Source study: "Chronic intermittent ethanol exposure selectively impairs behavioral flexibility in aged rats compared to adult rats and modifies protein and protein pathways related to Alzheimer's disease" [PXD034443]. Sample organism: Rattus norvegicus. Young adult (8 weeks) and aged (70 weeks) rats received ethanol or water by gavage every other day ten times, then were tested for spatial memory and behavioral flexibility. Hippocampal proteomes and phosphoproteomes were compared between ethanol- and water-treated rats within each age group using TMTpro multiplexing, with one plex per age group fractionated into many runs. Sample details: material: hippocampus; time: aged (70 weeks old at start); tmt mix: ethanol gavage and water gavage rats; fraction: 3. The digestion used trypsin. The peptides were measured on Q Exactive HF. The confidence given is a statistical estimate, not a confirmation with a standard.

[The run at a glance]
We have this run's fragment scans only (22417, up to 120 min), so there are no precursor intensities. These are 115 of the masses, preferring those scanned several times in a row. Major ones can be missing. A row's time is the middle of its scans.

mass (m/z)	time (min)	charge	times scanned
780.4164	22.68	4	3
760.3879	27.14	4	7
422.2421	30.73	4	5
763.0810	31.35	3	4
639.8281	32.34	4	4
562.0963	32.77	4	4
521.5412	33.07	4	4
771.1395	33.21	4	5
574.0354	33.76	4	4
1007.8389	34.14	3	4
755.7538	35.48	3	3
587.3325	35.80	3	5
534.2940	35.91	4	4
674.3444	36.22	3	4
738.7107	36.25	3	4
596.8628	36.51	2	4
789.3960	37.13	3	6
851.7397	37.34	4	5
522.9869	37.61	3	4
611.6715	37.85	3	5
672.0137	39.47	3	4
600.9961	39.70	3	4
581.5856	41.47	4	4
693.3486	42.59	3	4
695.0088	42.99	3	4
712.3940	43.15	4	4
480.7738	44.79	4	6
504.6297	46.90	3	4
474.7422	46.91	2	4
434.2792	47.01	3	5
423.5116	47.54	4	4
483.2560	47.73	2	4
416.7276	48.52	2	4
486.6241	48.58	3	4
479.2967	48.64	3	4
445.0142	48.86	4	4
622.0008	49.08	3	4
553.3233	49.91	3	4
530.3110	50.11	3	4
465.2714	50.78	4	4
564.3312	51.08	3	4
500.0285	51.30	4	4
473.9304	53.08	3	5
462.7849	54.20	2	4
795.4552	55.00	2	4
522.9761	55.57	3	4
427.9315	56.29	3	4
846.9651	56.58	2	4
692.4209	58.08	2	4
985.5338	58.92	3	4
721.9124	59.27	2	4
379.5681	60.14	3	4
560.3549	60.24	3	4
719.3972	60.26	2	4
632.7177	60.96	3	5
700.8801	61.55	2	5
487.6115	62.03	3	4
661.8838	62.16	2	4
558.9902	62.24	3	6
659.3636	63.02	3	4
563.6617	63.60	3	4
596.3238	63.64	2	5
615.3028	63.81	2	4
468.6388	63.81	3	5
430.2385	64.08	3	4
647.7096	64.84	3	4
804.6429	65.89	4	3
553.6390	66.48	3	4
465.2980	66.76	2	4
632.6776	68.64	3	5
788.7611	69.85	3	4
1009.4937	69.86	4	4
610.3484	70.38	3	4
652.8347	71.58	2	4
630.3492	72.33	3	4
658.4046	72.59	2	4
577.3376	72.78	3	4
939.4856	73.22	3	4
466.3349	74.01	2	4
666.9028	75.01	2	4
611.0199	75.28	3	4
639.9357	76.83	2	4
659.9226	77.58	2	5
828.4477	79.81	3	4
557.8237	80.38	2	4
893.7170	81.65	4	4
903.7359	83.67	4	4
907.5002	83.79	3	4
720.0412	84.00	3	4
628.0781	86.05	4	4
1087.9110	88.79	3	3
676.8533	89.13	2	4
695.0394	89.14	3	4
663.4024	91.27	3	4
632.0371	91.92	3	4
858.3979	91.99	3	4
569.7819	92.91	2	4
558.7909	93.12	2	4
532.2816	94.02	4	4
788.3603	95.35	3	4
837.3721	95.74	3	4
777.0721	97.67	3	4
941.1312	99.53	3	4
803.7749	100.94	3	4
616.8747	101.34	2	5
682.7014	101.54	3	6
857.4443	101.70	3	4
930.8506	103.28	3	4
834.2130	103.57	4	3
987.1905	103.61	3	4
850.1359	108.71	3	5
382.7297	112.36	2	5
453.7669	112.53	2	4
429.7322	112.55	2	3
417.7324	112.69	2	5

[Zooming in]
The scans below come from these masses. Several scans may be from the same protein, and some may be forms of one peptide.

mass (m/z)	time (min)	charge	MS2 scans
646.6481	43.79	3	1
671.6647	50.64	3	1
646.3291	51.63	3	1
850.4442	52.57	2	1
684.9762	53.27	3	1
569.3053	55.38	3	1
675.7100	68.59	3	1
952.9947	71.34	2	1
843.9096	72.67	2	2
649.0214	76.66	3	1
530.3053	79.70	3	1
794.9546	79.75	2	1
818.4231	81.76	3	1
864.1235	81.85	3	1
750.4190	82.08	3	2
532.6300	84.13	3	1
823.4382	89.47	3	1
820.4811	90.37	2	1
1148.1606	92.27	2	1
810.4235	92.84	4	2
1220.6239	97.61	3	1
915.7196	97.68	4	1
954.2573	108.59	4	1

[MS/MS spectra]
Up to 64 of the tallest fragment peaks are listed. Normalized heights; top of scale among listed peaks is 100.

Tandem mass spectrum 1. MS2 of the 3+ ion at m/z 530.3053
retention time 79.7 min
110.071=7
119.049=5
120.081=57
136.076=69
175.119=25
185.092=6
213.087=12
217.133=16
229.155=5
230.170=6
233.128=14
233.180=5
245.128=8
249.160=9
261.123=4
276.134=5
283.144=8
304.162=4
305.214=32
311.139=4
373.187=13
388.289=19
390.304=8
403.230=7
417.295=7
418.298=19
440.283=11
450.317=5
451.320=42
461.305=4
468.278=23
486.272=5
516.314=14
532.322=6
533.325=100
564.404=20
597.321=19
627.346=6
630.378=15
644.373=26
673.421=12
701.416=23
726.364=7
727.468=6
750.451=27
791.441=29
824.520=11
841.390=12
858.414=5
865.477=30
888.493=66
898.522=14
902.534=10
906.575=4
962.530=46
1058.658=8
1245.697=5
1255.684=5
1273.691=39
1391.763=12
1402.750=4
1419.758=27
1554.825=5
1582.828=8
Candidate sequences: {"(+304.21)-IDPAPFQLVER": "99%"}
Protein: Chloride channel protein 2 (Clcn2, P35525)
Fragment annotation: 175.119 [y_1], 304.162 [y_2], 403.230 [y_3], 516.314 [y_4], 644.373 [y_5], 791.441 [y_6], 888.493 [y_7], 418.298 [b_1], 533.325 [b_2], 630.378 [b_3], 701.416 [b_4], 627.346 [y_5-NH3], 390.304 [a_1], 673.421 [a_4], 373.187 [internal-PFQ], 486.272 [internal-PFQL], 120.081 [immonium F], 305.214 [cleaved tag]

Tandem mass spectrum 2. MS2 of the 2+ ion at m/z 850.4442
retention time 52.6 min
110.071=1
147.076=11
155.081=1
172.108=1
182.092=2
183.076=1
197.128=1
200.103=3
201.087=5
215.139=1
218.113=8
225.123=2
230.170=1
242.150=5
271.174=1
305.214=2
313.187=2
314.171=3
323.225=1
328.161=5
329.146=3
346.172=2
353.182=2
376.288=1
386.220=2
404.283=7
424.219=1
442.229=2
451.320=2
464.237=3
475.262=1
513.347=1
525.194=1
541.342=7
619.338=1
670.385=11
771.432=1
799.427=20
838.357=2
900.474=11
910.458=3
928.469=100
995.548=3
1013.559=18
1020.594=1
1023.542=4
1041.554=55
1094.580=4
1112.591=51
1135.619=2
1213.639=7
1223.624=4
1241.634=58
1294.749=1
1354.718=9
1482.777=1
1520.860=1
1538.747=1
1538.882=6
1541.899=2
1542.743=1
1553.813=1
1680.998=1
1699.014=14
Candidate sequences: {"(+304.21)-VHEEEIAELQAQ": "99%"}
Protein: Neurofilament light polypeptide (Nefl, P19527)
Fragment annotation: 147.076 [y_1], 218.113 [y_2], 346.172 [y_3], 404.283 [b_1], 541.342 [b_2], 670.385 [b_3], 799.427 [b_4], 928.469 [b_5], 1041.554 [b_6], 1112.591 [b_7], 1241.634 [b_8], 1354.718 [b_9], 1482.777 [b_10], 1553.813 [b_11], 200.103 [y_2-H2O], 201.087 [y_2-NH3], 328.161 [y_3-H2O], 329.146 [y_3-NH3], 442.229 [y_4-NH3], 910.458 [b_5-H2O], 1023.542 [b_6-H2O], 1094.580 [b_7-H2O], 1223.624 [b_8-H2O], 376.288 [a_1], 513.347 [a_2], 771.432 [a_4], 900.474 [a_5], 1013.559 [a_6], 1213.639 [a_8], 242.150 [internal-LQ], 313.187 [internal-LQA], 314.171 [internal-EIA], 525.194 [internal-HEEE], 110.071 [immonium H], 305.214 [cleaved tag]

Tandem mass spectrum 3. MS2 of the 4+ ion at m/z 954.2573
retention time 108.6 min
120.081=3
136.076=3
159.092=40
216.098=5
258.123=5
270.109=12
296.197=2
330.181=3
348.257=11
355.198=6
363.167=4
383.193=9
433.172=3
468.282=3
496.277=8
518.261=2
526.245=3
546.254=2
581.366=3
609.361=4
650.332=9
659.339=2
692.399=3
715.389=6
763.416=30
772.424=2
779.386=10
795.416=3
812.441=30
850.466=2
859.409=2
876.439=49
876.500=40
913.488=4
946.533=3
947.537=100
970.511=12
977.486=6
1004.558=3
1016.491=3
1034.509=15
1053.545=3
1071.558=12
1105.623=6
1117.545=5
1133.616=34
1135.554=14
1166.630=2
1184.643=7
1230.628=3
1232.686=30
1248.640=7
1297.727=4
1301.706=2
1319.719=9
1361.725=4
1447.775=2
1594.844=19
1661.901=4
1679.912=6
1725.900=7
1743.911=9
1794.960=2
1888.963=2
Candidate sequences: {"(+304.21)-TEDLIAWVSQFVTLYPGDILLTGTPPGVGM(+15.99)FR": "99%"}
Protein: Oxaloacetate tautomerase Fahd2a, mitochondrial (Fahd2a, B2RYW9)
Fragment annotation: 526.245 [y_4], 779.386 [y_7], 876.439 [y_8], 977.486 [y_9], 1034.509 [y_10], 1135.554 [y_11], 1248.640 [y_12], 1361.725 [y_13], 795.416 [y_15²⁺], 1743.911 [y_17], 650.332 [b_3], 763.416 [b_4], 876.500 [b_5], 947.537 [b_6], 1133.616 [b_7], 1232.686 [b_8], 1319.719 [b_9], 1447.775 [b_10], 1594.844 [b_11], 1794.960 [b_13], 715.389 [y_7-CH4SO], 812.441 [y_8-CH4SO], 859.409 [y_8-NH3], 913.488 [y_9-CH4SO], 970.511 [y_10-CH4SO], 1016.491 [y_10-H2O], 1071.558 [y_11-CH4SO], 1117.545 [y_11-H2O], 1184.643 [y_12-CH4SO], 1230.628 [y_12-H2O], 1297.727 [y_13-CH4SO], 1679.912 [y_17-CH4SO], 1725.900 [y_17-H2O], 1888.963 [y_18-H2O], 1301.706 [b_9-H2O], 1105.623 [a_7], 216.098 [internal-SQ], 258.123 [internal-AW], 270.109 [internal-PGD], 363.167 [internal-SQF], 383.193 [internal-PGDI], 433.172 [internal-YPGD], 496.277 [internal-PGDIL], 609.361 [internal-PGDILL], 120.081 [immonium F], 136.076 [immonium Y], 159.092 [immonium W]

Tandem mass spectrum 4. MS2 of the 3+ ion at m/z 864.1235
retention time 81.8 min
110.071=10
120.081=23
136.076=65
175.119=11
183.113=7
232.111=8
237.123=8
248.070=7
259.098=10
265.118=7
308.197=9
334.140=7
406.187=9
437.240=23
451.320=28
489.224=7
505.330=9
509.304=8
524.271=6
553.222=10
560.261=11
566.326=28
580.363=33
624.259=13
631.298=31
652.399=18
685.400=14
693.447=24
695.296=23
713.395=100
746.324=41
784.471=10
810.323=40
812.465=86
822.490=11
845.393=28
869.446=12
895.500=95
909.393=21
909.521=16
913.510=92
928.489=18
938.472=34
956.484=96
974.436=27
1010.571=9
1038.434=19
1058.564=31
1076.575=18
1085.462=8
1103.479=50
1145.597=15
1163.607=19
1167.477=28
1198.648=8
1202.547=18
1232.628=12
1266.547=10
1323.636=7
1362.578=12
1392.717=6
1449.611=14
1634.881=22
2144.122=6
Candidate sequences: {"(+304.21)-SLFC(+57.02)GSPPLESTTSELEK(+304.21)": "99%"}
Protein: Chloride channel protein 2 (Clcn2, P35525)
Fragment annotation: 451.320 [y_1], 580.363 [y_2], 693.447 [y_3], 822.490 [y_4], 909.521 [y_5], 1010.571 [y_6], 1198.648 [y_8], 1634.881 [y_12], 505.330 [b_2], 652.399 [b_3], 869.446 [b_5], 956.484 [b_6], 1392.717 [b_10], 938.472 [b_6-H2O], 928.489 [a_6], 308.197 [internal-PPL], 437.240 [internal-PPLE], 524.271 [internal-PPLES], 120.081 [immonium F]

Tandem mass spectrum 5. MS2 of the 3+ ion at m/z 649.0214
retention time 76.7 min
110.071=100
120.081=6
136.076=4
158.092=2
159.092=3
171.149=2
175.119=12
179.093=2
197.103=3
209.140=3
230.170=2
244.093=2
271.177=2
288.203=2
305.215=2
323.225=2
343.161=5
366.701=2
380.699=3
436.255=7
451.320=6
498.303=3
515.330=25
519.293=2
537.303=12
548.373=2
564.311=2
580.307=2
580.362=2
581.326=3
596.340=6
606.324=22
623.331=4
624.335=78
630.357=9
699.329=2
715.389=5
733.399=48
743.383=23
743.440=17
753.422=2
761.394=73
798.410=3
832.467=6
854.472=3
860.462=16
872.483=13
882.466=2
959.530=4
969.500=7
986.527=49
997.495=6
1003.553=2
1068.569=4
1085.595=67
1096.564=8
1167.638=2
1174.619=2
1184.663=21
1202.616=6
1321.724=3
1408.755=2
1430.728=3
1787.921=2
Candidate sequences: {"(+304.21)-MTSHVVNEIDNILR": "99%"}
Protein: Voltage-gated potassium channel subunit beta-1 (Kcnab1, P63144)
Fragment annotation: 175.119 [y_1], 288.203 [y_2], 515.330 [y_4], 630.357 [y_5], 743.440 [y_6], 872.483 [y_7], 986.527 [y_8], 1085.595 [y_9], 1184.663 [y_10], 1321.724 [y_11], 1408.755 [y_12], 436.255 [b_1], 537.303 [b_2], 624.335 [b_3], 761.394 [b_4], 860.462 [b_5], 959.530 [b_6], 1202.616 [b_8], 1430.728 [b_10], 158.092 [y_1-NH3], 271.177 [y_2-NH3], 498.303 [y_4-NH3], 854.472 [y_7-H2O], 969.500 [y_8-NH3], 1068.569 [y_9-NH3], 1167.638 [y_10-NH3], 519.293 [b_2-H2O], 606.324 [b_3-H2O], 743.383 [b_4-H2O], 596.340 [a_3], 733.399 [a_4], 832.467 [a_5], 1174.619 [a_8], 244.093 [internal-NE], 343.161 [internal-VNE], 110.071 [immonium H], 305.215 [cleaved tag]

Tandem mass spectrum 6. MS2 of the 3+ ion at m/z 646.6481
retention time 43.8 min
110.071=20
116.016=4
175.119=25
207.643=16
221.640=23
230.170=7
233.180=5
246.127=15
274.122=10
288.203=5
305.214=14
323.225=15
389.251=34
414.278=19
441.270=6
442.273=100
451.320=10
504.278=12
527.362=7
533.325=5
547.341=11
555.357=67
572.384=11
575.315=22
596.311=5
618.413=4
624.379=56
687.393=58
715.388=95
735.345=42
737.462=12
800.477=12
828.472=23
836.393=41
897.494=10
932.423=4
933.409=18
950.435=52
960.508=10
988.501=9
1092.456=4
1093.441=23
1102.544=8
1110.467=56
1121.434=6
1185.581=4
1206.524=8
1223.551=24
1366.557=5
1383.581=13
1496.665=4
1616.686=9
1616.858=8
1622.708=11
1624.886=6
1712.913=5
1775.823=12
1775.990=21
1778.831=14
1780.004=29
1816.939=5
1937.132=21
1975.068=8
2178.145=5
Candidate sequences: {"(+304.21)-HLC(+57.02)LC(+57.02)NTC(+57.02)ADTLR": "99%"}
Protein: E3 ubiquitin-protein ligase (Rnf157, A0A8I5ZVF8)
Fragment annotation: 175.119 [y_1], 288.203 [y_2], 389.251 [y_3], 504.278 [y_4], 575.315 [y_5], 735.345 [y_6], 836.393 [y_7], 950.435 [y_8], 1110.467 [y_9], 1223.551 [y_10], 1383.581 [y_11], 1496.665 [y_12], 442.273 [b_1], 221.640 [b_1²⁺], 555.357 [b_2], 715.388 [b_3], 828.472 [b_4], 988.501 [b_5], 1102.544 [b_6], 932.423 [y_8-H2O], 933.409 [y_8-NH3], 1092.456 [y_9-H2O], 1093.441 [y_9-NH3], 1206.524 [y_10-NH3], 1366.557 [y_11-NH3], 1185.581 [b_7-H2O], 414.278 [a_1], 527.362 [a_2], 687.393 [a_3], 800.477 [a_4], 960.508 [a_5], 246.127 [internal-LC(+57.02)-CO], 274.122 [internal-LC(+57.02)], 110.071 [immonium H], 305.214 [cleaved tag]

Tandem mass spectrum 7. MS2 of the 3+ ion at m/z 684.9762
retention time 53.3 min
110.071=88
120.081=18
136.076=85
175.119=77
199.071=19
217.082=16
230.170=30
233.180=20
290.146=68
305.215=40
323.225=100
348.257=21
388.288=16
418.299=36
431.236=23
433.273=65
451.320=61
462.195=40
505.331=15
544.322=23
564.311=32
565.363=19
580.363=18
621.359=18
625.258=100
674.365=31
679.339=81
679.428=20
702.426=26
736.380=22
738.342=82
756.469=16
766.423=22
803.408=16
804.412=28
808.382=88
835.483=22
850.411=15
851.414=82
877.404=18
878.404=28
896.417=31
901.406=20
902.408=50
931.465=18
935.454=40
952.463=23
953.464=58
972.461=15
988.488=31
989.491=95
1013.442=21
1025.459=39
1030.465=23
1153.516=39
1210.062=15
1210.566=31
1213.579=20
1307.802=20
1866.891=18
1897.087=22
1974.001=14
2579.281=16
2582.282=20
Candidate sequences: {"(+304.21)-QMDESEQYLYGDDR": "99%"}
Protein: Kinesin-associated protein 3 (Kifap3, A0A0G2K0P1)
Fragment annotation: 175.119 [y_1], 290.146 [y_2], 462.195 [y_4], 625.258 [y_5], 738.342 [y_6], 901.406 [y_7], 433.273 [b_1], 564.311 [b_2], 679.339 [b_3], 808.382 [b_4], 877.404 [b_5-H2O], 136.076 [immonium Y], 305.215 [cleaved tag]

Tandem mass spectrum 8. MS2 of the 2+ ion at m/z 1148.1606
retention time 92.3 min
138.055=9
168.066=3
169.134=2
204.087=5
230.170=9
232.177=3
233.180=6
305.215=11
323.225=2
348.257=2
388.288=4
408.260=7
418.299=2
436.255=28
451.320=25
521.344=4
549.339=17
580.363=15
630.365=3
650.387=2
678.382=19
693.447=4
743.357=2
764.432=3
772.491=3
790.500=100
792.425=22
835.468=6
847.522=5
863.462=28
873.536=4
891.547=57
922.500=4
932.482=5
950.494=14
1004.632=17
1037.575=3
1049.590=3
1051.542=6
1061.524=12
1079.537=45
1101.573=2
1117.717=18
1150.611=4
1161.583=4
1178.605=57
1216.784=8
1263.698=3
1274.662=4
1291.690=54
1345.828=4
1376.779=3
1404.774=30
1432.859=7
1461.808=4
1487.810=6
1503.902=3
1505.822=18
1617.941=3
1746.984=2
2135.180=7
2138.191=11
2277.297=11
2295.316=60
Candidate sequences: {"(+304.21)-MIENASEVLITPLEK(+304.21)": "99%"}
Protein: Rho GTPase-activating protein 26 (Arhgap26, A0A8I6APL5)
Fragment annotation: 451.320 [y_1], 580.363 [y_2], 693.447 [y_3], 790.500 [y_4], 891.547 [y_5], 1004.632 [y_6], 1117.717 [y_7], 1216.784 [y_8], 1345.828 [y_9], 1432.859 [y_10], 1503.902 [y_11], 1617.941 [y_12], 1746.984 [y_13], 436.255 [b_1], 549.339 [b_2], 678.382 [b_3], 792.425 [b_4], 863.462 [b_5], 950.494 [b_6], 1079.537 [b_7], 1178.605 [b_8], 1291.690 [b_9], 1404.774 [b_10], 1505.822 [b_11], 772.491 [y_4-H2O], 873.536 [y_5-H2O], 932.482 [b_6-H2O], 1061.524 [b_7-H2O], 1161.583 [b_8-NH3], 1274.662 [b_9-NH3], 1487.810 [b_11-H2O], 408.260 [a_1], 521.344 [a_2], 650.387 [a_3], 764.432 [a_4], 835.468 [a_5], 922.500 [a_6], 1051.542 [a_7], 1150.611 [a_8], 1263.698 [a_9], 1376.779 [a_10], 2295.316 [prec], 305.215 [cleaved tag]

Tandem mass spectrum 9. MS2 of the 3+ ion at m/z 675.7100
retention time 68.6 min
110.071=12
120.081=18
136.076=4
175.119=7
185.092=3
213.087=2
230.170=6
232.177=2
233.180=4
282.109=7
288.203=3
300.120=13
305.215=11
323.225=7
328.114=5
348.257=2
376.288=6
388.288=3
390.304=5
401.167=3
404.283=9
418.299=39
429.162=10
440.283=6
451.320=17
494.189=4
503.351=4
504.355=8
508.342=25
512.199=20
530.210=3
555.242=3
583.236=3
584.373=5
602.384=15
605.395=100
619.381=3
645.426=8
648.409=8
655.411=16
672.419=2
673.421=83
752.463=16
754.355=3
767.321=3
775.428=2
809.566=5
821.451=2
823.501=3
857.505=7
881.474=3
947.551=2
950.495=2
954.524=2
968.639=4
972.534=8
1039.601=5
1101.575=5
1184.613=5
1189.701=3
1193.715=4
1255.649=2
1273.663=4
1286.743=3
Candidate sequences: {"(+304.21)-LPSAPSDETAFPGK(+304.21)": "99%"}
Protein: FHF complex subunit HOOK interacting protein 2B (Fhip2b, B5DEJ2)
Fragment annotation: 451.320 [y_1], 508.342 [y_2], 605.395 [y_3], 752.463 [y_4], 823.501 [y_5], 1255.649 [y_9], 418.299 [b_1], 602.384 [b_3], 673.421 [b_4], 857.505 [b_6], 972.534 [b_7], 1101.575 [b_8], 1273.663 [b_10], 584.373 [b_3-H2O], 655.411 [b_4-H2O], 954.524 [b_7-H2O], 1184.613 [b_9-H2O], 390.304 [a_1], 645.426 [a_4], 185.092 [internal-PS], 282.109 [internal-PSD-H2O], 300.120 [internal-PSD], 429.162 [internal-PSDE], 530.210 [internal-PSDET], 555.242 [internal-PSAPSD], 120.081 [immonium F], 305.215 [cleaved tag]

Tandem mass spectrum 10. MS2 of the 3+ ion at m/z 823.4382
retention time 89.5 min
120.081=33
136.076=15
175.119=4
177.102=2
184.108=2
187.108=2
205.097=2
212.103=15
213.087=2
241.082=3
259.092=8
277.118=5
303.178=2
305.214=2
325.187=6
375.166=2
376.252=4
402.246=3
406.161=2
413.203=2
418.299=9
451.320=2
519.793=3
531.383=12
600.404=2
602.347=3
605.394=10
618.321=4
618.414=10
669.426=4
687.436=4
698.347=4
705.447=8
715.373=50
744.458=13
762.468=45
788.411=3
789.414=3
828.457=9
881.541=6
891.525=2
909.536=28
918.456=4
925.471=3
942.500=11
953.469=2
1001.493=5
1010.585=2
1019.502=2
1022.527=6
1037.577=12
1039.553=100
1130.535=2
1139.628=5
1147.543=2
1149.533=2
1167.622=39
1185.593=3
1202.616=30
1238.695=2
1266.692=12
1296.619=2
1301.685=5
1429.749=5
Candidate sequences: {"(+304.21)-LLSSGFEEVYPNLPSEVQR": "99%"}
Protein: Ran-binding protein 6 (Ranbp6, D4A634)
Fragment annotation: 175.119 [y_1], 303.178 [y_2], 402.246 [y_3], 618.321 [y_5], 715.373 [y_6], 828.457 [y_7], 942.500 [y_8], 1039.553 [y_9], 1202.616 [y_10], 1301.685 [y_11], 418.299 [b_1], 531.383 [b_2], 618.414 [b_3], 705.447 [b_4], 762.468 [b_5], 909.536 [b_6], 1167.622 [b_8], 1266.692 [b_9], 1429.749 [b_10], 698.347 [y_6-NH3], 925.471 [y_8-NH3], 1022.527 [y_9-NH3], 1185.593 [y_10-NH3], 600.404 [b_3-H2O], 687.436 [b_4-H2O], 744.458 [b_5-H2O], 891.525 [b_6-H2O], 881.541 [a_6], 1139.628 [a_8], 1238.695 [a_9], 177.102 [internal-GF-CO], 184.108 [internal-PN-CO], 205.097 [internal-GF], 212.103 [internal-PN], 241.082 [internal-EE-H2O], 259.092 [internal-EE], 277.118 [internal-FE], 325.187 [internal-PNL], 375.166 [internal-YPN], 406.161 [internal-FEE], 413.203 [internal-PSEV], 120.081 [immonium F], 136.076 [immonium Y], 305.214 [cleaved tag]

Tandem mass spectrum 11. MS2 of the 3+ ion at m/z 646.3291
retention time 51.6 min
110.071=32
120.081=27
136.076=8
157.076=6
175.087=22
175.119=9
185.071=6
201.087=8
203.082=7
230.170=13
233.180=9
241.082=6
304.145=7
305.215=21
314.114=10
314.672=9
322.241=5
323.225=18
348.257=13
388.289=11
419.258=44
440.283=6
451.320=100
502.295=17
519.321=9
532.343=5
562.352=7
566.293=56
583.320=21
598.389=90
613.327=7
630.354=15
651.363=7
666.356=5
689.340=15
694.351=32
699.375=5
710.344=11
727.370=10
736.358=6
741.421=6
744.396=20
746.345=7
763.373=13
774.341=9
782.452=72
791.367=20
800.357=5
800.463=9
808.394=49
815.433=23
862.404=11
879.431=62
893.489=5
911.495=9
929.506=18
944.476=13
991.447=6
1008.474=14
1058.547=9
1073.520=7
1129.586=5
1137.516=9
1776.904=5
Candidate sequences: {"(+304.21)-NM(+15.99)QNAEEW(+15.99)FK(+304.21)": "90%"}
Protein: Neurofilament light polypeptide (Nefl, P19527)
Fragment annotation: 451.320 [y_1], 598.389 [y_2], 800.463 [y_3], 929.506 [y_4], 1058.547 [y_5], 1129.586 [y_6], 419.258 [b_1], 566.293 [b_2], 694.351 [b_3], 808.394 [b_4], 879.431 [b_5], 1008.474 [b_6], 1137.516 [b_7], 782.452 [y_3-H2O], 911.495 [y_4-H2O], 502.295 [b_2-CH4SO], 630.354 [b_3-CH4SO], 744.396 [b_4-CH4SO], 791.367 [b_4-NH3], 815.433 [b_5-CH4SO], 862.404 [b_5-NH3], 944.476 [b_6-CH4SO], 991.447 [b_6-NH3], 1073.520 [b_7-CH4SO], 666.356 [a_3], 201.087 [internal-AE], 120.081 [immonium F], 305.215 [cleaved tag]

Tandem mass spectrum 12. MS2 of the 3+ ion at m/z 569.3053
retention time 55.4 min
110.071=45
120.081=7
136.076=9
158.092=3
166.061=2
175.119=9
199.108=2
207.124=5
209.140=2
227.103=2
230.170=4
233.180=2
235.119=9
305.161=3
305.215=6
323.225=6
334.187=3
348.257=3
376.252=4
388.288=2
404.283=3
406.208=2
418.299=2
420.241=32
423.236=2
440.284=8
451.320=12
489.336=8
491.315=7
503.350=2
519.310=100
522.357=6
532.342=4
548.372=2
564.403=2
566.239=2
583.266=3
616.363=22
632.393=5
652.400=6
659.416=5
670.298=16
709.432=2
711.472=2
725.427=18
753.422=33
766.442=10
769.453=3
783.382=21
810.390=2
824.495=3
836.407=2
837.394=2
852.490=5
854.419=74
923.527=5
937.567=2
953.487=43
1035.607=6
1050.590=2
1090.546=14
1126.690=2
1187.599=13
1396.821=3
Candidate sequences: {"(+304.21)-DVPHVALSC(+57.02)TFR": "99%"}
Protein: Chloride channel protein 2 (Clcn2, P35525)
Fragment annotation: 175.119 [y_1], 423.236 [y_3], 583.266 [y_4], 670.298 [y_5], 783.382 [y_6], 854.419 [y_7], 953.487 [y_8], 1090.546 [y_9], 1187.599 [y_10], 420.241 [b_1], 519.310 [b_2], 616.363 [b_3], 753.422 [b_4], 852.490 [b_5], 923.527 [b_6], 158.092 [y_1-NH3], 305.161 [y_2-NH3], 406.208 [y_3-NH3], 566.239 [y_4-NH3], 836.407 [y_7-H2O], 837.394 [y_7-NH3], 491.315 [a_2], 725.427 [a_4], 824.495 [a_5], 207.124 [internal-PH-CO], 235.119 [internal-PH], 334.187 [internal-VPH], 110.071 [immonium H], 120.081 [immonium F], 305.215 [cleaved tag]

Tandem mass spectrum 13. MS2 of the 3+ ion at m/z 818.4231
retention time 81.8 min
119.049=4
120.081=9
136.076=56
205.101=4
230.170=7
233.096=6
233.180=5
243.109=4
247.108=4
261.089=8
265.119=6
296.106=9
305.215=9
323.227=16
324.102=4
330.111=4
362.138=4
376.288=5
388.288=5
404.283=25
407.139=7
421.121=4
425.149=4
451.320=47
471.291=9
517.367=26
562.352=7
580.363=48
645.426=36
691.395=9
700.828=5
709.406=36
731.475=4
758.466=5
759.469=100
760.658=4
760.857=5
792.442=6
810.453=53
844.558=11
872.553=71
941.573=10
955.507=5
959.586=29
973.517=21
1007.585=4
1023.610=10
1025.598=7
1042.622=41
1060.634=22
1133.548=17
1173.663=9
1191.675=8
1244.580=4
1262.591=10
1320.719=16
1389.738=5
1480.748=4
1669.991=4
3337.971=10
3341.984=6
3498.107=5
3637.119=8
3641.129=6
Candidate sequences: {"(+304.21)-VLQNLSTMEC(+57.02)YTEEK(+304.21)": "99%"}
Protein: Kinesin-like protein KIF21B (Kif21b, F1M5N7)
Fragment annotation: 451.320 [y_1], 580.363 [y_2], 709.406 [y_3], 810.453 [y_4], 973.517 [y_5], 1133.548 [y_6], 1262.591 [y_7], 404.283 [b_1], 517.367 [b_2], 645.426 [b_3], 759.469 [b_4], 872.553 [b_5], 959.586 [b_6], 1060.634 [b_7], 1191.675 [b_8], 1320.719 [b_9], 1480.748 [b_10], 562.352 [y_2-H2O], 691.395 [y_3-H2O], 792.442 [y_4-H2O], 955.507 [y_5-H2O], 1244.580 [y_7-H2O], 941.573 [b_6-H2O], 1042.622 [b_7-H2O], 1173.663 [b_8-H2O], 376.288 [a_1], 731.475 [a_4], 844.558 [a_5], 205.101 [internal-TM-CO], 233.096 [internal-TM], 243.109 [internal-QN], 247.108 [internal-YT-H2O], 261.089 [internal-ME], 265.119 [internal-YT], 296.106 [internal-C(+57.02)Y-CO], 324.102 [internal-C(+57.02)Y], 362.138 [internal-TME], 407.139 [internal-C(+57.02)YT-H2O], 421.121 [internal-MEC(+57.02)], 425.149 [internal-C(+57.02)YT], 136.076 [immonium Y], 305.215 [cleaved tag]

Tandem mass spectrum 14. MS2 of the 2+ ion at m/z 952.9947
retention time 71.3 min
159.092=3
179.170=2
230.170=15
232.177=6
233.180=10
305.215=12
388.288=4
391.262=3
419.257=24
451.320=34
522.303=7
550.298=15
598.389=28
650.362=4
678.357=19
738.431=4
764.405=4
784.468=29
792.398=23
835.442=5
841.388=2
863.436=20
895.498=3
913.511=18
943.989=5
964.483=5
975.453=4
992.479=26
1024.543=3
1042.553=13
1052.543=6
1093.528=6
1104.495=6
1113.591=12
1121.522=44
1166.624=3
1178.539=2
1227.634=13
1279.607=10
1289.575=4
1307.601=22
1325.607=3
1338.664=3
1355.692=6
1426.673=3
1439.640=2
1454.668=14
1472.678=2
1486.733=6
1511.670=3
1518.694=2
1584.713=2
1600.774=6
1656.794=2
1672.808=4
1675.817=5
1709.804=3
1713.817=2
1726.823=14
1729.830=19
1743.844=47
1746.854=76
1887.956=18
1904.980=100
Against scan 11, the neutral mass is about 31.99 Da lighter. The peaks in common include that scan's b_1, y_1 and y_2.
Candidate sequences: {"(+304.21)-NMQNAEEWFK(+304.21)": "99%"}
Protein: Neurofilament light polypeptide (Nefl, P19527)
Fragment annotation: 451.320 [y_1], 598.389 [y_2], 784.468 [y_3], 913.511 [y_4], 1042.553 [y_5], 1113.591 [y_6], 1227.634 [y_7], 1355.692 [y_8], 1486.733 [y_9], 419.257 [b_1], 550.298 [b_2], 678.357 [b_3], 792.398 [b_4], 863.436 [b_5], 992.479 [b_6], 1121.522 [b_7], 1307.601 [b_8], 1454.668 [b_9], 895.498 [y_4-H2O], 1024.543 [y_5-H2O], 1338.664 [y_8-NH3], 975.453 [b_6-NH3], 1104.495 [b_7-NH3], 391.262 [a_1], 522.303 [a_2], 650.362 [a_3], 764.405 [a_4], 835.442 [a_5], 964.483 [a_6], 1093.528 [a_7], 1279.607 [a_8], 1426.673 [a_9], 943.989 [prec-H2O²⁺], 1904.980 [prec], 159.092 [immonium W], 305.215 [cleaved tag]

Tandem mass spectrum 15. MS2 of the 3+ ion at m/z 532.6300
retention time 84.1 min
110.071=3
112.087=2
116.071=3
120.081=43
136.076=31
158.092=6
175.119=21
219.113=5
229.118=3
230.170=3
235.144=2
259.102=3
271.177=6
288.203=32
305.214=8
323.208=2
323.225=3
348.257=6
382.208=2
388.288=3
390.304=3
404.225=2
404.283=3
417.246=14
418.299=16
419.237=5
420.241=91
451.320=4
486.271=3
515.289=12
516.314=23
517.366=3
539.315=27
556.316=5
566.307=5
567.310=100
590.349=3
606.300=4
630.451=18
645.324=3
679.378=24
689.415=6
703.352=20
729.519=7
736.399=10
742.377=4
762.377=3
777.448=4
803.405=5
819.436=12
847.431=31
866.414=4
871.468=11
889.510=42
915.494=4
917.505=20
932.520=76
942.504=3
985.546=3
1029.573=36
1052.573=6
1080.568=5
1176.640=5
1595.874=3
Candidate sequences: {"(+304.21)-DFPLT(-18.01)GYVELR": "90%"}
Protein: NADH dehydrogenase [ubiquinone] iron-sulfur protein 3, mitochondrial (Ndufs3, D3ZG43)
Fragment annotation: 175.119 [y_1], 288.203 [y_2], 417.246 [y_3], 516.314 [y_4], 679.378 [y_5], 736.399 [y_6], 819.436 [y_7], 932.520 [y_8], 1029.573 [y_9], 515.289 [y_9²⁺], 1176.640 [y_10], 420.241 [b_1], 567.310 [b_2], 777.448 [b_4], 917.505 [b_6], 1080.568 [b_7], 158.092 [y_1-NH3], 271.177 [y_2-NH3], 915.494 [y_8-NH3], 539.315 [a_2], 889.510 [a_6], 1052.573 [a_7], 1595.874 [prec], 229.118 [internal-VE], 112.087 [immonium R-NH3], 120.081 [immonium F], 136.076 [immonium Y], 305.214 [cleaved tag]

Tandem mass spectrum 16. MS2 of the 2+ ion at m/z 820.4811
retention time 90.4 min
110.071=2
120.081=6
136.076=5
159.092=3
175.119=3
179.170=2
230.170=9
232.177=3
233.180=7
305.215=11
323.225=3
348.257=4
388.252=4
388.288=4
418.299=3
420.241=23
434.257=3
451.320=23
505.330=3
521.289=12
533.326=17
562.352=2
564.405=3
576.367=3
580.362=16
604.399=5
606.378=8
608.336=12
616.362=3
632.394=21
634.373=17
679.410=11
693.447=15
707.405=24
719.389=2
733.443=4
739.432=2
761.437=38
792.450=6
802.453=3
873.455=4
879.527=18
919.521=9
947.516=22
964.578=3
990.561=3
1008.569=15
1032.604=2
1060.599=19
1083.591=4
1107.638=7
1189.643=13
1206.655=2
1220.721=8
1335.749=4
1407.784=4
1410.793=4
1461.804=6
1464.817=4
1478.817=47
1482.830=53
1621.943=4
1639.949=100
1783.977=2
Candidate sequences: {"(+304.21)-DLVEWLEK(+304.21)": "99%"}
Protein: Acetyl-CoA carboxylase 1 (Acaca, P11497)
Fragment annotation: 451.320 [y_1], 580.362 [y_2], 693.447 [y_3], 879.527 [y_4], 1008.569 [y_5], 1107.638 [y_6], 1220.721 [y_7], 420.241 [b_1], 533.326 [b_2], 632.394 [b_3], 761.437 [b_4], 947.516 [b_5], 1060.599 [b_6], 1189.643 [b_7], 562.352 [y_2-H2O], 990.561 [y_5-H2O], 505.330 [a_2], 604.399 [a_3], 733.443 [a_4], 919.521 [a_5], 1032.604 [a_6], 1639.949 [prec], 159.092 [immonium W], 305.215 [cleaved tag]

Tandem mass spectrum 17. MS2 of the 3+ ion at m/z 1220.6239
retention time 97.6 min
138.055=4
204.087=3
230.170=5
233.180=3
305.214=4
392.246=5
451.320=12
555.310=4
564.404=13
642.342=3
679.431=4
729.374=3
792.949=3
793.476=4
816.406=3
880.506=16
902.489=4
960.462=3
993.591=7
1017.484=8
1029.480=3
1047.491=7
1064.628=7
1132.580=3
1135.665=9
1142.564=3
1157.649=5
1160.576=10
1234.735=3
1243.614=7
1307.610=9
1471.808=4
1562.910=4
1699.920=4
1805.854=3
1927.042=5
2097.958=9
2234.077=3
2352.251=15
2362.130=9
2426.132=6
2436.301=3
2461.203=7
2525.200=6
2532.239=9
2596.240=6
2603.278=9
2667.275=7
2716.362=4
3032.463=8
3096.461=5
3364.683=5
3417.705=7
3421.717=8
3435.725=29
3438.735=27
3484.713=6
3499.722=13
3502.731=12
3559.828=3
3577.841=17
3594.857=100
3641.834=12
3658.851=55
Candidate sequences: {"(+304.21)-SYSSSSGSLM(+15.99)PSLENLDLSQVAAISNDLK(+304.21) and a sodium ion in place of a proton (+21.982 Da), position not fixed by the fragments": "90%"}
Protein: Neurofilament light polypeptide (Nefl, P19527)
Fragment annotation: 451.320 [y_1], 564.404 [y_2], 679.431 [y_3], 793.476 [y_4], 880.506 [y_5], 993.591 [y_6], 1064.628 [y_7], 1135.665 [y_8], 1234.735 [y_9], 1562.910 [y_12], 1699.920 [y_13], 1927.042 [y_15], 392.246 [b_1], 555.310 [b_2], 642.342 [b_3], 729.374 [b_4], 816.406 [b_5], 960.462 [b_7], 1047.491 [b_8], 1160.576 [b_9], 1307.610 [b_10], 2097.958 [b_17], 2426.132 [b_20], 2525.200 [b_21], 2596.240 [b_22], 2667.275 [b_23], 3096.461 [b_27], 2436.301 [y_20-CH4SO], 1029.480 [b_8-H2O], 1142.564 [b_9-H2O], 1243.614 [b_10-CH4SO], 2234.077 [b_19-CH4SO], 2362.130 [b_20-CH4SO], 2461.203 [b_21-CH4SO], 2532.239 [b_22-CH4SO], 2603.278 [b_23-CH4SO], 2716.362 [b_24-CH4SO], 3032.463 [b_27-CH4SO], 1132.580 [a_9], 305.214 [cleaved tag]

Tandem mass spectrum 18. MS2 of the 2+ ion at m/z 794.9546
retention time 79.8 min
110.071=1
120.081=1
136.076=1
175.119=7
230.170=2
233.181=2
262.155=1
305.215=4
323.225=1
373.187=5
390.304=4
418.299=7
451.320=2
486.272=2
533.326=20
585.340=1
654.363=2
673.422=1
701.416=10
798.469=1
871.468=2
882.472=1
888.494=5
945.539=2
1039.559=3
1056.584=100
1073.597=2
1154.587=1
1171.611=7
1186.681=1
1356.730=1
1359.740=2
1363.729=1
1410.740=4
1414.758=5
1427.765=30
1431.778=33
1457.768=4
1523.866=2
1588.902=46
The same neutral mass as scan 1, in a different charge state and at about the same time. The peaks in common include scan 1's b_1, b_2, b_4, y_1 and y_7.
Candidate sequences: {"(+304.21)-IDPAPFQLVER": "99%"}
Protein: Chloride channel protein 2 (Clcn2, P35525)
Fragment annotation: 175.119 [y_1], 888.494 [y_7], 1056.584 [y_9], 1171.611 [y_10], 418.299 [b_1], 533.326 [b_2], 701.416 [b_4], 798.469 [b_5], 945.539 [b_6], 1073.597 [b_7], 1186.681 [b_8], 871.468 [y_7-NH3], 1039.559 [y_9-NH3], 1154.587 [y_10-NH3], 390.304 [a_1], 673.422 [a_4], 1588.902 [prec], 373.187 [internal-PFQ], 486.272 [internal-PFQL], 585.340 [internal-PFQLV], 654.363 [internal-PAPFQL], 120.081 [immonium F], 305.215 [cleaved tag]

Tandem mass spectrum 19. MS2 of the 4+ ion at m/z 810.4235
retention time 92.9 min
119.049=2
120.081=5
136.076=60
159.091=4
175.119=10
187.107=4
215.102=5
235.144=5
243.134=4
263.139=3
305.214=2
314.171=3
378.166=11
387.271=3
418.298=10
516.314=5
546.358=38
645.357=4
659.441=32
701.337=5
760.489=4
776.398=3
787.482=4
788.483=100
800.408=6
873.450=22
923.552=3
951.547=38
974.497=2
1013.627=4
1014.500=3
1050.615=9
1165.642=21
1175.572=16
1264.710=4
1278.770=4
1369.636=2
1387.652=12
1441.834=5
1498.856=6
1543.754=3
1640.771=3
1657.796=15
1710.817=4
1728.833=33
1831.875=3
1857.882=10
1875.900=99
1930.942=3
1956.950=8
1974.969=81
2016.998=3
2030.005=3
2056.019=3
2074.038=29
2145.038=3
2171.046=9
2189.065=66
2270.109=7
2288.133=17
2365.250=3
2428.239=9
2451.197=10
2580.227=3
Candidate sequences: {"(+304.21)-LQLEYVDVVFANRPDSNTPMEEIVR": "99%"}
Protein: Voltage-gated potassium channel subunit beta-1 (Kcnab1, P63144)
Fragment annotation: 175.119 [y_1], 387.271 [y_3], 516.314 [y_4], 645.357 [y_5], 776.398 [y_6], 873.450 [y_7], 974.497 [y_8], 1175.572 [y_10], 1387.652 [y_12], 1543.754 [y_13], 1657.796 [y_14], 1728.833 [y_15], 1875.900 [y_16], 1974.969 [y_17], 2074.038 [y_18], 2189.065 [y_19], 2288.133 [y_20], 2451.197 [y_21], 2580.227 [y_22], 418.298 [b_1], 546.358 [b_2], 659.441 [b_3], 788.483 [b_4], 951.547 [b_5], 1050.615 [b_6], 1165.642 [b_7], 1264.710 [b_8], 1369.636 [y_12-H2O], 1640.771 [y_14-NH3], 1710.817 [y_15-H2O], 1857.882 [y_16-H2O], 1956.950 [y_17-H2O], 2056.019 [y_18-H2O], 2171.046 [y_19-H2O], 2270.109 [y_20-H2O], 760.489 [a_4], 923.552 [a_5], 187.107 [internal-VD-CO], 215.102 [internal-VD], 235.144 [internal-YV-CO], 243.134 [internal-LE], 263.139 [internal-YV], 314.171 [internal-VDV], 378.166 [internal-YVD], 120.081 [immonium F], 136.076 [immonium Y], 305.214 [cleaved tag]

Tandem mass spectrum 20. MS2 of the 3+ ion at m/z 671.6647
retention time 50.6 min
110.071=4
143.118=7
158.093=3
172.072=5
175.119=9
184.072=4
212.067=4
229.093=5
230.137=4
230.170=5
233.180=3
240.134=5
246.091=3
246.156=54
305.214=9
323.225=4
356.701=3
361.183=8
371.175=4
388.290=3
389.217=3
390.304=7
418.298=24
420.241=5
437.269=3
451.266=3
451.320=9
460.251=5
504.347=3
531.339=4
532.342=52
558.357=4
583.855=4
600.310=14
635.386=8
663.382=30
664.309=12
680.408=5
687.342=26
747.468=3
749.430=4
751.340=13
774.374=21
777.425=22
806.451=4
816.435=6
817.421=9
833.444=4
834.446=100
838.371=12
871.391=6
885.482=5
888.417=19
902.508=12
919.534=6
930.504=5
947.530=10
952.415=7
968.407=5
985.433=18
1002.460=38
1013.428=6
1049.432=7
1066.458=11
Candidate sequences: {"(+304.21)-INMNGINNSSGM(+15.99)VDAR": "99%"}
Protein: Ubiquitin-conjugating enzyme E2 variant 2 (Ube2v2, Q7M767)
Fragment annotation: 175.119 [y_1], 246.156 [y_2], 361.183 [y_3], 460.251 [y_4], 664.309 [y_6], 751.340 [y_7], 838.371 [y_8], 952.415 [y_9], 1066.458 [y_10], 418.298 [b_1], 532.342 [b_2], 663.382 [b_3], 777.425 [b_4], 834.446 [b_5], 947.530 [b_6], 158.093 [y_1-NH3], 600.310 [y_6-CH4SO], 687.342 [y_7-CH4SO], 774.374 [y_8-CH4SO], 888.417 [y_9-CH4SO], 1002.460 [y_10-CH4SO], 1049.432 [y_10-NH3], 816.435 [b_5-H2O], 817.421 [b_5-NH3], 930.504 [b_6-NH3], 390.304 [a_1], 504.347 [a_2], 635.386 [a_3], 749.430 [a_4], 806.451 [a_5], 919.534 [a_6], 172.072 [internal-NG], 229.093 [internal-NN], 246.091 [internal-NM], 305.214 [cleaved tag]

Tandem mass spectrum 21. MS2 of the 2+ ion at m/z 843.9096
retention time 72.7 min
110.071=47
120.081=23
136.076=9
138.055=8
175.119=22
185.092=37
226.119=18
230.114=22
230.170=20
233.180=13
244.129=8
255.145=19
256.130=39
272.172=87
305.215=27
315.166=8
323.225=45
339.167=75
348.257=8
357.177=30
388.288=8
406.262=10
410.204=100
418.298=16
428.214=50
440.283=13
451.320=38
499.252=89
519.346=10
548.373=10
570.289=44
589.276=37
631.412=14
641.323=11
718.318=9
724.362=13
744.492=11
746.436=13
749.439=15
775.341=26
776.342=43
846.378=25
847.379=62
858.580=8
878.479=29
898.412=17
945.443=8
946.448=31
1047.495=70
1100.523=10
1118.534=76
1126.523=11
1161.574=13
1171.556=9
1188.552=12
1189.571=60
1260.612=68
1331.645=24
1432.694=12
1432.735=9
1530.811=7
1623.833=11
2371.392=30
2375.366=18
Candidate sequences: {"(+42.01)-AAATAAAATVAGEGMEPR": "99%"}
Protein: Chloride channel protein 2 (Clcn2, P35525)
Fragment annotation: 175.119 [y_1], 272.172 [y_2], 589.276 [y_5], 718.318 [y_6], 775.341 [y_7], 846.378 [y_8], 945.443 [y_9], 185.092 [b_2], 256.130 [b_3], 357.177 [b_4], 428.214 [b_5], 499.252 [b_6], 570.289 [b_7], 641.323 [b_8], 255.145 [y_2-NH3], 339.167 [b_4-H2O], 410.204 [b_5-H2O], 724.362 [b_9-H2O], 226.119 [internal-AAT-H2O], 244.129 [internal-AAT], 315.166 [internal-AATA]

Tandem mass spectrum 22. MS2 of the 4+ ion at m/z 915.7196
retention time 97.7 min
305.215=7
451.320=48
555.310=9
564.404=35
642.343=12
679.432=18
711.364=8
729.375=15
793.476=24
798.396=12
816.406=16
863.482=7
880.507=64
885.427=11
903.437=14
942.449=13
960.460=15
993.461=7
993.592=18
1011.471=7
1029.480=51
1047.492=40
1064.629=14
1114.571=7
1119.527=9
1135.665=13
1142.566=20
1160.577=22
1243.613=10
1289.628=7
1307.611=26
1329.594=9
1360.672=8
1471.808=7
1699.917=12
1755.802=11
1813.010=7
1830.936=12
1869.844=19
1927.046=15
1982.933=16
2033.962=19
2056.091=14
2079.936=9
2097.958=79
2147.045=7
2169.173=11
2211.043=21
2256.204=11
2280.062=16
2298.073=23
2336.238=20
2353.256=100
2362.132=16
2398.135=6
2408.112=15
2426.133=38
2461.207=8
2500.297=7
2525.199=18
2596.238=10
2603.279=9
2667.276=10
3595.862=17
Same neutral mass as scan 17, at another charge and at about the same time. Shared peaks include scan 17's y_3, y_4, y_5, y_6, y_7, y_8, y_13 and y_15.
Candidate sequences: {"(+304.21)-SYSSSSGSLM(+15.99)PSLENLDLSQVAAISNDLK(+304.21) + a sodium ion in place of a proton (+21.982 Da) (site open)": "90%"}
Protein: Neurofilament light polypeptide (Nefl, P19527)
Fragment annotation: 451.320 [y_1], 564.404 [y_2], 679.432 [y_3], 793.476 [y_4], 880.507 [y_5], 993.592 [y_6], 1064.629 [y_7], 1135.665 [y_8], 1699.917 [y_13], 1813.010 [y_14], 1927.046 [y_15], 2056.091 [y_16], 2169.173 [y_17], 2256.204 [y_18], 2353.256 [y_19], 2500.297 [y_20], 555.310 [b_2], 642.343 [b_3], 729.375 [b_4], 816.406 [b_5], 903.437 [b_6], 960.460 [b_7], 1047.492 [b_8], 1160.577 [b_9], 1307.611 [b_10], 2097.958 [b_17], 2211.043 [b_18], 2298.073 [b_19], 2426.133 [b_20], 2525.199 [b_21], 2596.238 [b_22], 2667.276 [b_23], 863.482 [y_5-NH3], 2336.238 [y_19-NH3], 711.364 [b_4-H2O], 798.396 [b_5-H2O], 885.427 [b_6-H2O], 942.449 [b_7-H2O], 1029.480 [b_8-H2O], 1142.566 [b_9-H2O], 1243.613 [b_10-CH4SO], 2033.962 [b_17-CH4SO], 2079.936 [b_17-H2O], 2147.045 [b_18-CH4SO], 2280.062 [b_19-H2O], 2362.132 [b_20-CH4SO], 2408.112 [b_20-H2O], 2461.207 [b_21-CH4SO], 2603.279 [b_23-CH4SO], 2398.135 [a_20], 305.215 [cleaved tag]

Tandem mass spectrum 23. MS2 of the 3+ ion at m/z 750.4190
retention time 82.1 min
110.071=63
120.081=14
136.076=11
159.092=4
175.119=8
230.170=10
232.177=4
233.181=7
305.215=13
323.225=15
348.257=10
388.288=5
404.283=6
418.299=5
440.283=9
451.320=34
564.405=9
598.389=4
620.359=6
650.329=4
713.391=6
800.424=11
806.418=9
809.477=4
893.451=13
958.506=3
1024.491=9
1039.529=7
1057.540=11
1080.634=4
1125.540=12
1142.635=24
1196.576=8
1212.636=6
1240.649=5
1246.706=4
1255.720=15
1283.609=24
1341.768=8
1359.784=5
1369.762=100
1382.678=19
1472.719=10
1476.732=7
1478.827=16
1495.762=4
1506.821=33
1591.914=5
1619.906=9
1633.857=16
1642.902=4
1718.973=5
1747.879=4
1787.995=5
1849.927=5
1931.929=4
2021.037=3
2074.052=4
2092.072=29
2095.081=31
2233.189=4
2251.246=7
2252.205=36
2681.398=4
Candidate sequences: {"(+304.21)-VDGHSWALSAIDELK(+304.21)": "90%"}
Protein: Nuclear pore complex protein Nup155 (Nup155, P37199)
Fragment annotation: 451.320 [y_1], 564.405 [y_2], 404.283 [b_1], 713.391 [b_4], 800.424 [b_5], 1057.540 [b_7], 1039.529 [b_7-H2O], 110.071 [immonium H], 159.092 [immonium W], 305.215 [cleaved tag]

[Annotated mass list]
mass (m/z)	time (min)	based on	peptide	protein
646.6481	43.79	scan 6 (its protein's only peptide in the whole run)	(+304.21)-HLC(+57.02)LC(+57.02)NTC(+57.02)ADTLR	Rnf157 (rests on one peptide)
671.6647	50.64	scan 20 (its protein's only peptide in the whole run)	(+304.21)-INMNGINNSSGM(+15.99)VDAR	Ube2v2 (rests on one peptide)
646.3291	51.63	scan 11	(+304.21)-NM(+15.99)QNAEEW(+15.99)FK(+304.21)	Nefl
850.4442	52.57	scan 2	(+304.21)-VHEEEIAELQAQ	Nefl
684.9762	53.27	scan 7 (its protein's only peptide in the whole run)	(+304.21)-QMDESEQYLYGDDR	Kifap3 (rests on one peptide)
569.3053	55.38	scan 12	(+304.21)-DVPHVALSC(+57.02)TFR	Clcn2
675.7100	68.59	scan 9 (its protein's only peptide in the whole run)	(+304.21)-LPSAPSDETAFPGK(+304.21)	Fhip2b (rests on one peptide)
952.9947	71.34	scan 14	(+304.21)-NMQNAEEWFK(+304.21)	Nefl
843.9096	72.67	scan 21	(+42.01)-AAATAAAATVAGEGMEPR	Clcn2
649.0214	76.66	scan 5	(+304.21)-MTSHVVNEIDNILR	Kcnab1
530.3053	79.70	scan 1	(+304.21)-IDPAPFQLVER	Clcn2
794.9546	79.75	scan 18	(+304.21)-IDPAPFQLVER	Clcn2
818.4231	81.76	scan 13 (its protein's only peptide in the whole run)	(+304.21)-VLQNLSTMEC(+57.02)YTEEK(+304.21)	Kif21b (rests on one peptide)
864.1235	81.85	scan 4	(+304.21)-SLFC(+57.02)GSPPLESTTSELEK(+304.21)	Clcn2
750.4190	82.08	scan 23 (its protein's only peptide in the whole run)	(+304.21)-VDGHSWALSAIDELK(+304.21)	Nup155 (rests on one peptide)
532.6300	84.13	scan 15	(+304.21)-DFPLT(-18.01)GYVELR	Ndufs3
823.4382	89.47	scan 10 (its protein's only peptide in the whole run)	(+304.21)-LLSSGFEEVYPNLPSEVQR	Ranbp6 (rests on one peptide)
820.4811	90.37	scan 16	(+304.21)-DLVEWLEK(+304.21)	Acaca
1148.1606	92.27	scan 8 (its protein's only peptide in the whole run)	(+304.21)-MIENASEVLITPLEK(+304.21)	Arhgap26 (rests on one peptide)
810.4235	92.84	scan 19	(+304.21)-LQLEYVDVVFANRPDSNTPMEEIVR	Kcnab1
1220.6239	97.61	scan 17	(+304.21)-SYSSSSGSLM(+15.99)PSLENLDLSQVAAISNDLK(+304.21) and a sodium ion in place of a proton (+21.982 Da), position not fixed by the fragments	Nefl
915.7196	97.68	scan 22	(+304.21)-SYSSSSGSLM(+15.99)PSLENLDLSQVAAISNDLK(+304.21) + a sodium ion in place of a proton (+21.982 Da) (site open)	Nefl
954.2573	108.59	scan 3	(+304.21)-TEDLIAWVSQFVTLYPGDILLTGTPPGVGM(+15.99)FR	Fahd2a

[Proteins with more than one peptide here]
- Scans 1, 4, 12, 18 and 21: 4 peptides of Chloride channel protein 2 (Clcn2, P35525). These scans cover residues 2-19, 593-604, 732-749 and 799-809 of its 907 residues.
- Scans 2, 11, 14, 17 and 22: 3 peptides of Neurofilament light polypeptide (Nefl, P19527). These scans cover residues 56-84, 226-237 and 273-282 of its 542 residues.
- Scans 5 and 19: 2 peptides of Voltage-gated potassium channel subunit beta-1 (Kcnab1, P63144). These scans cover residues 181-205 and 377-390 of its 401 residues.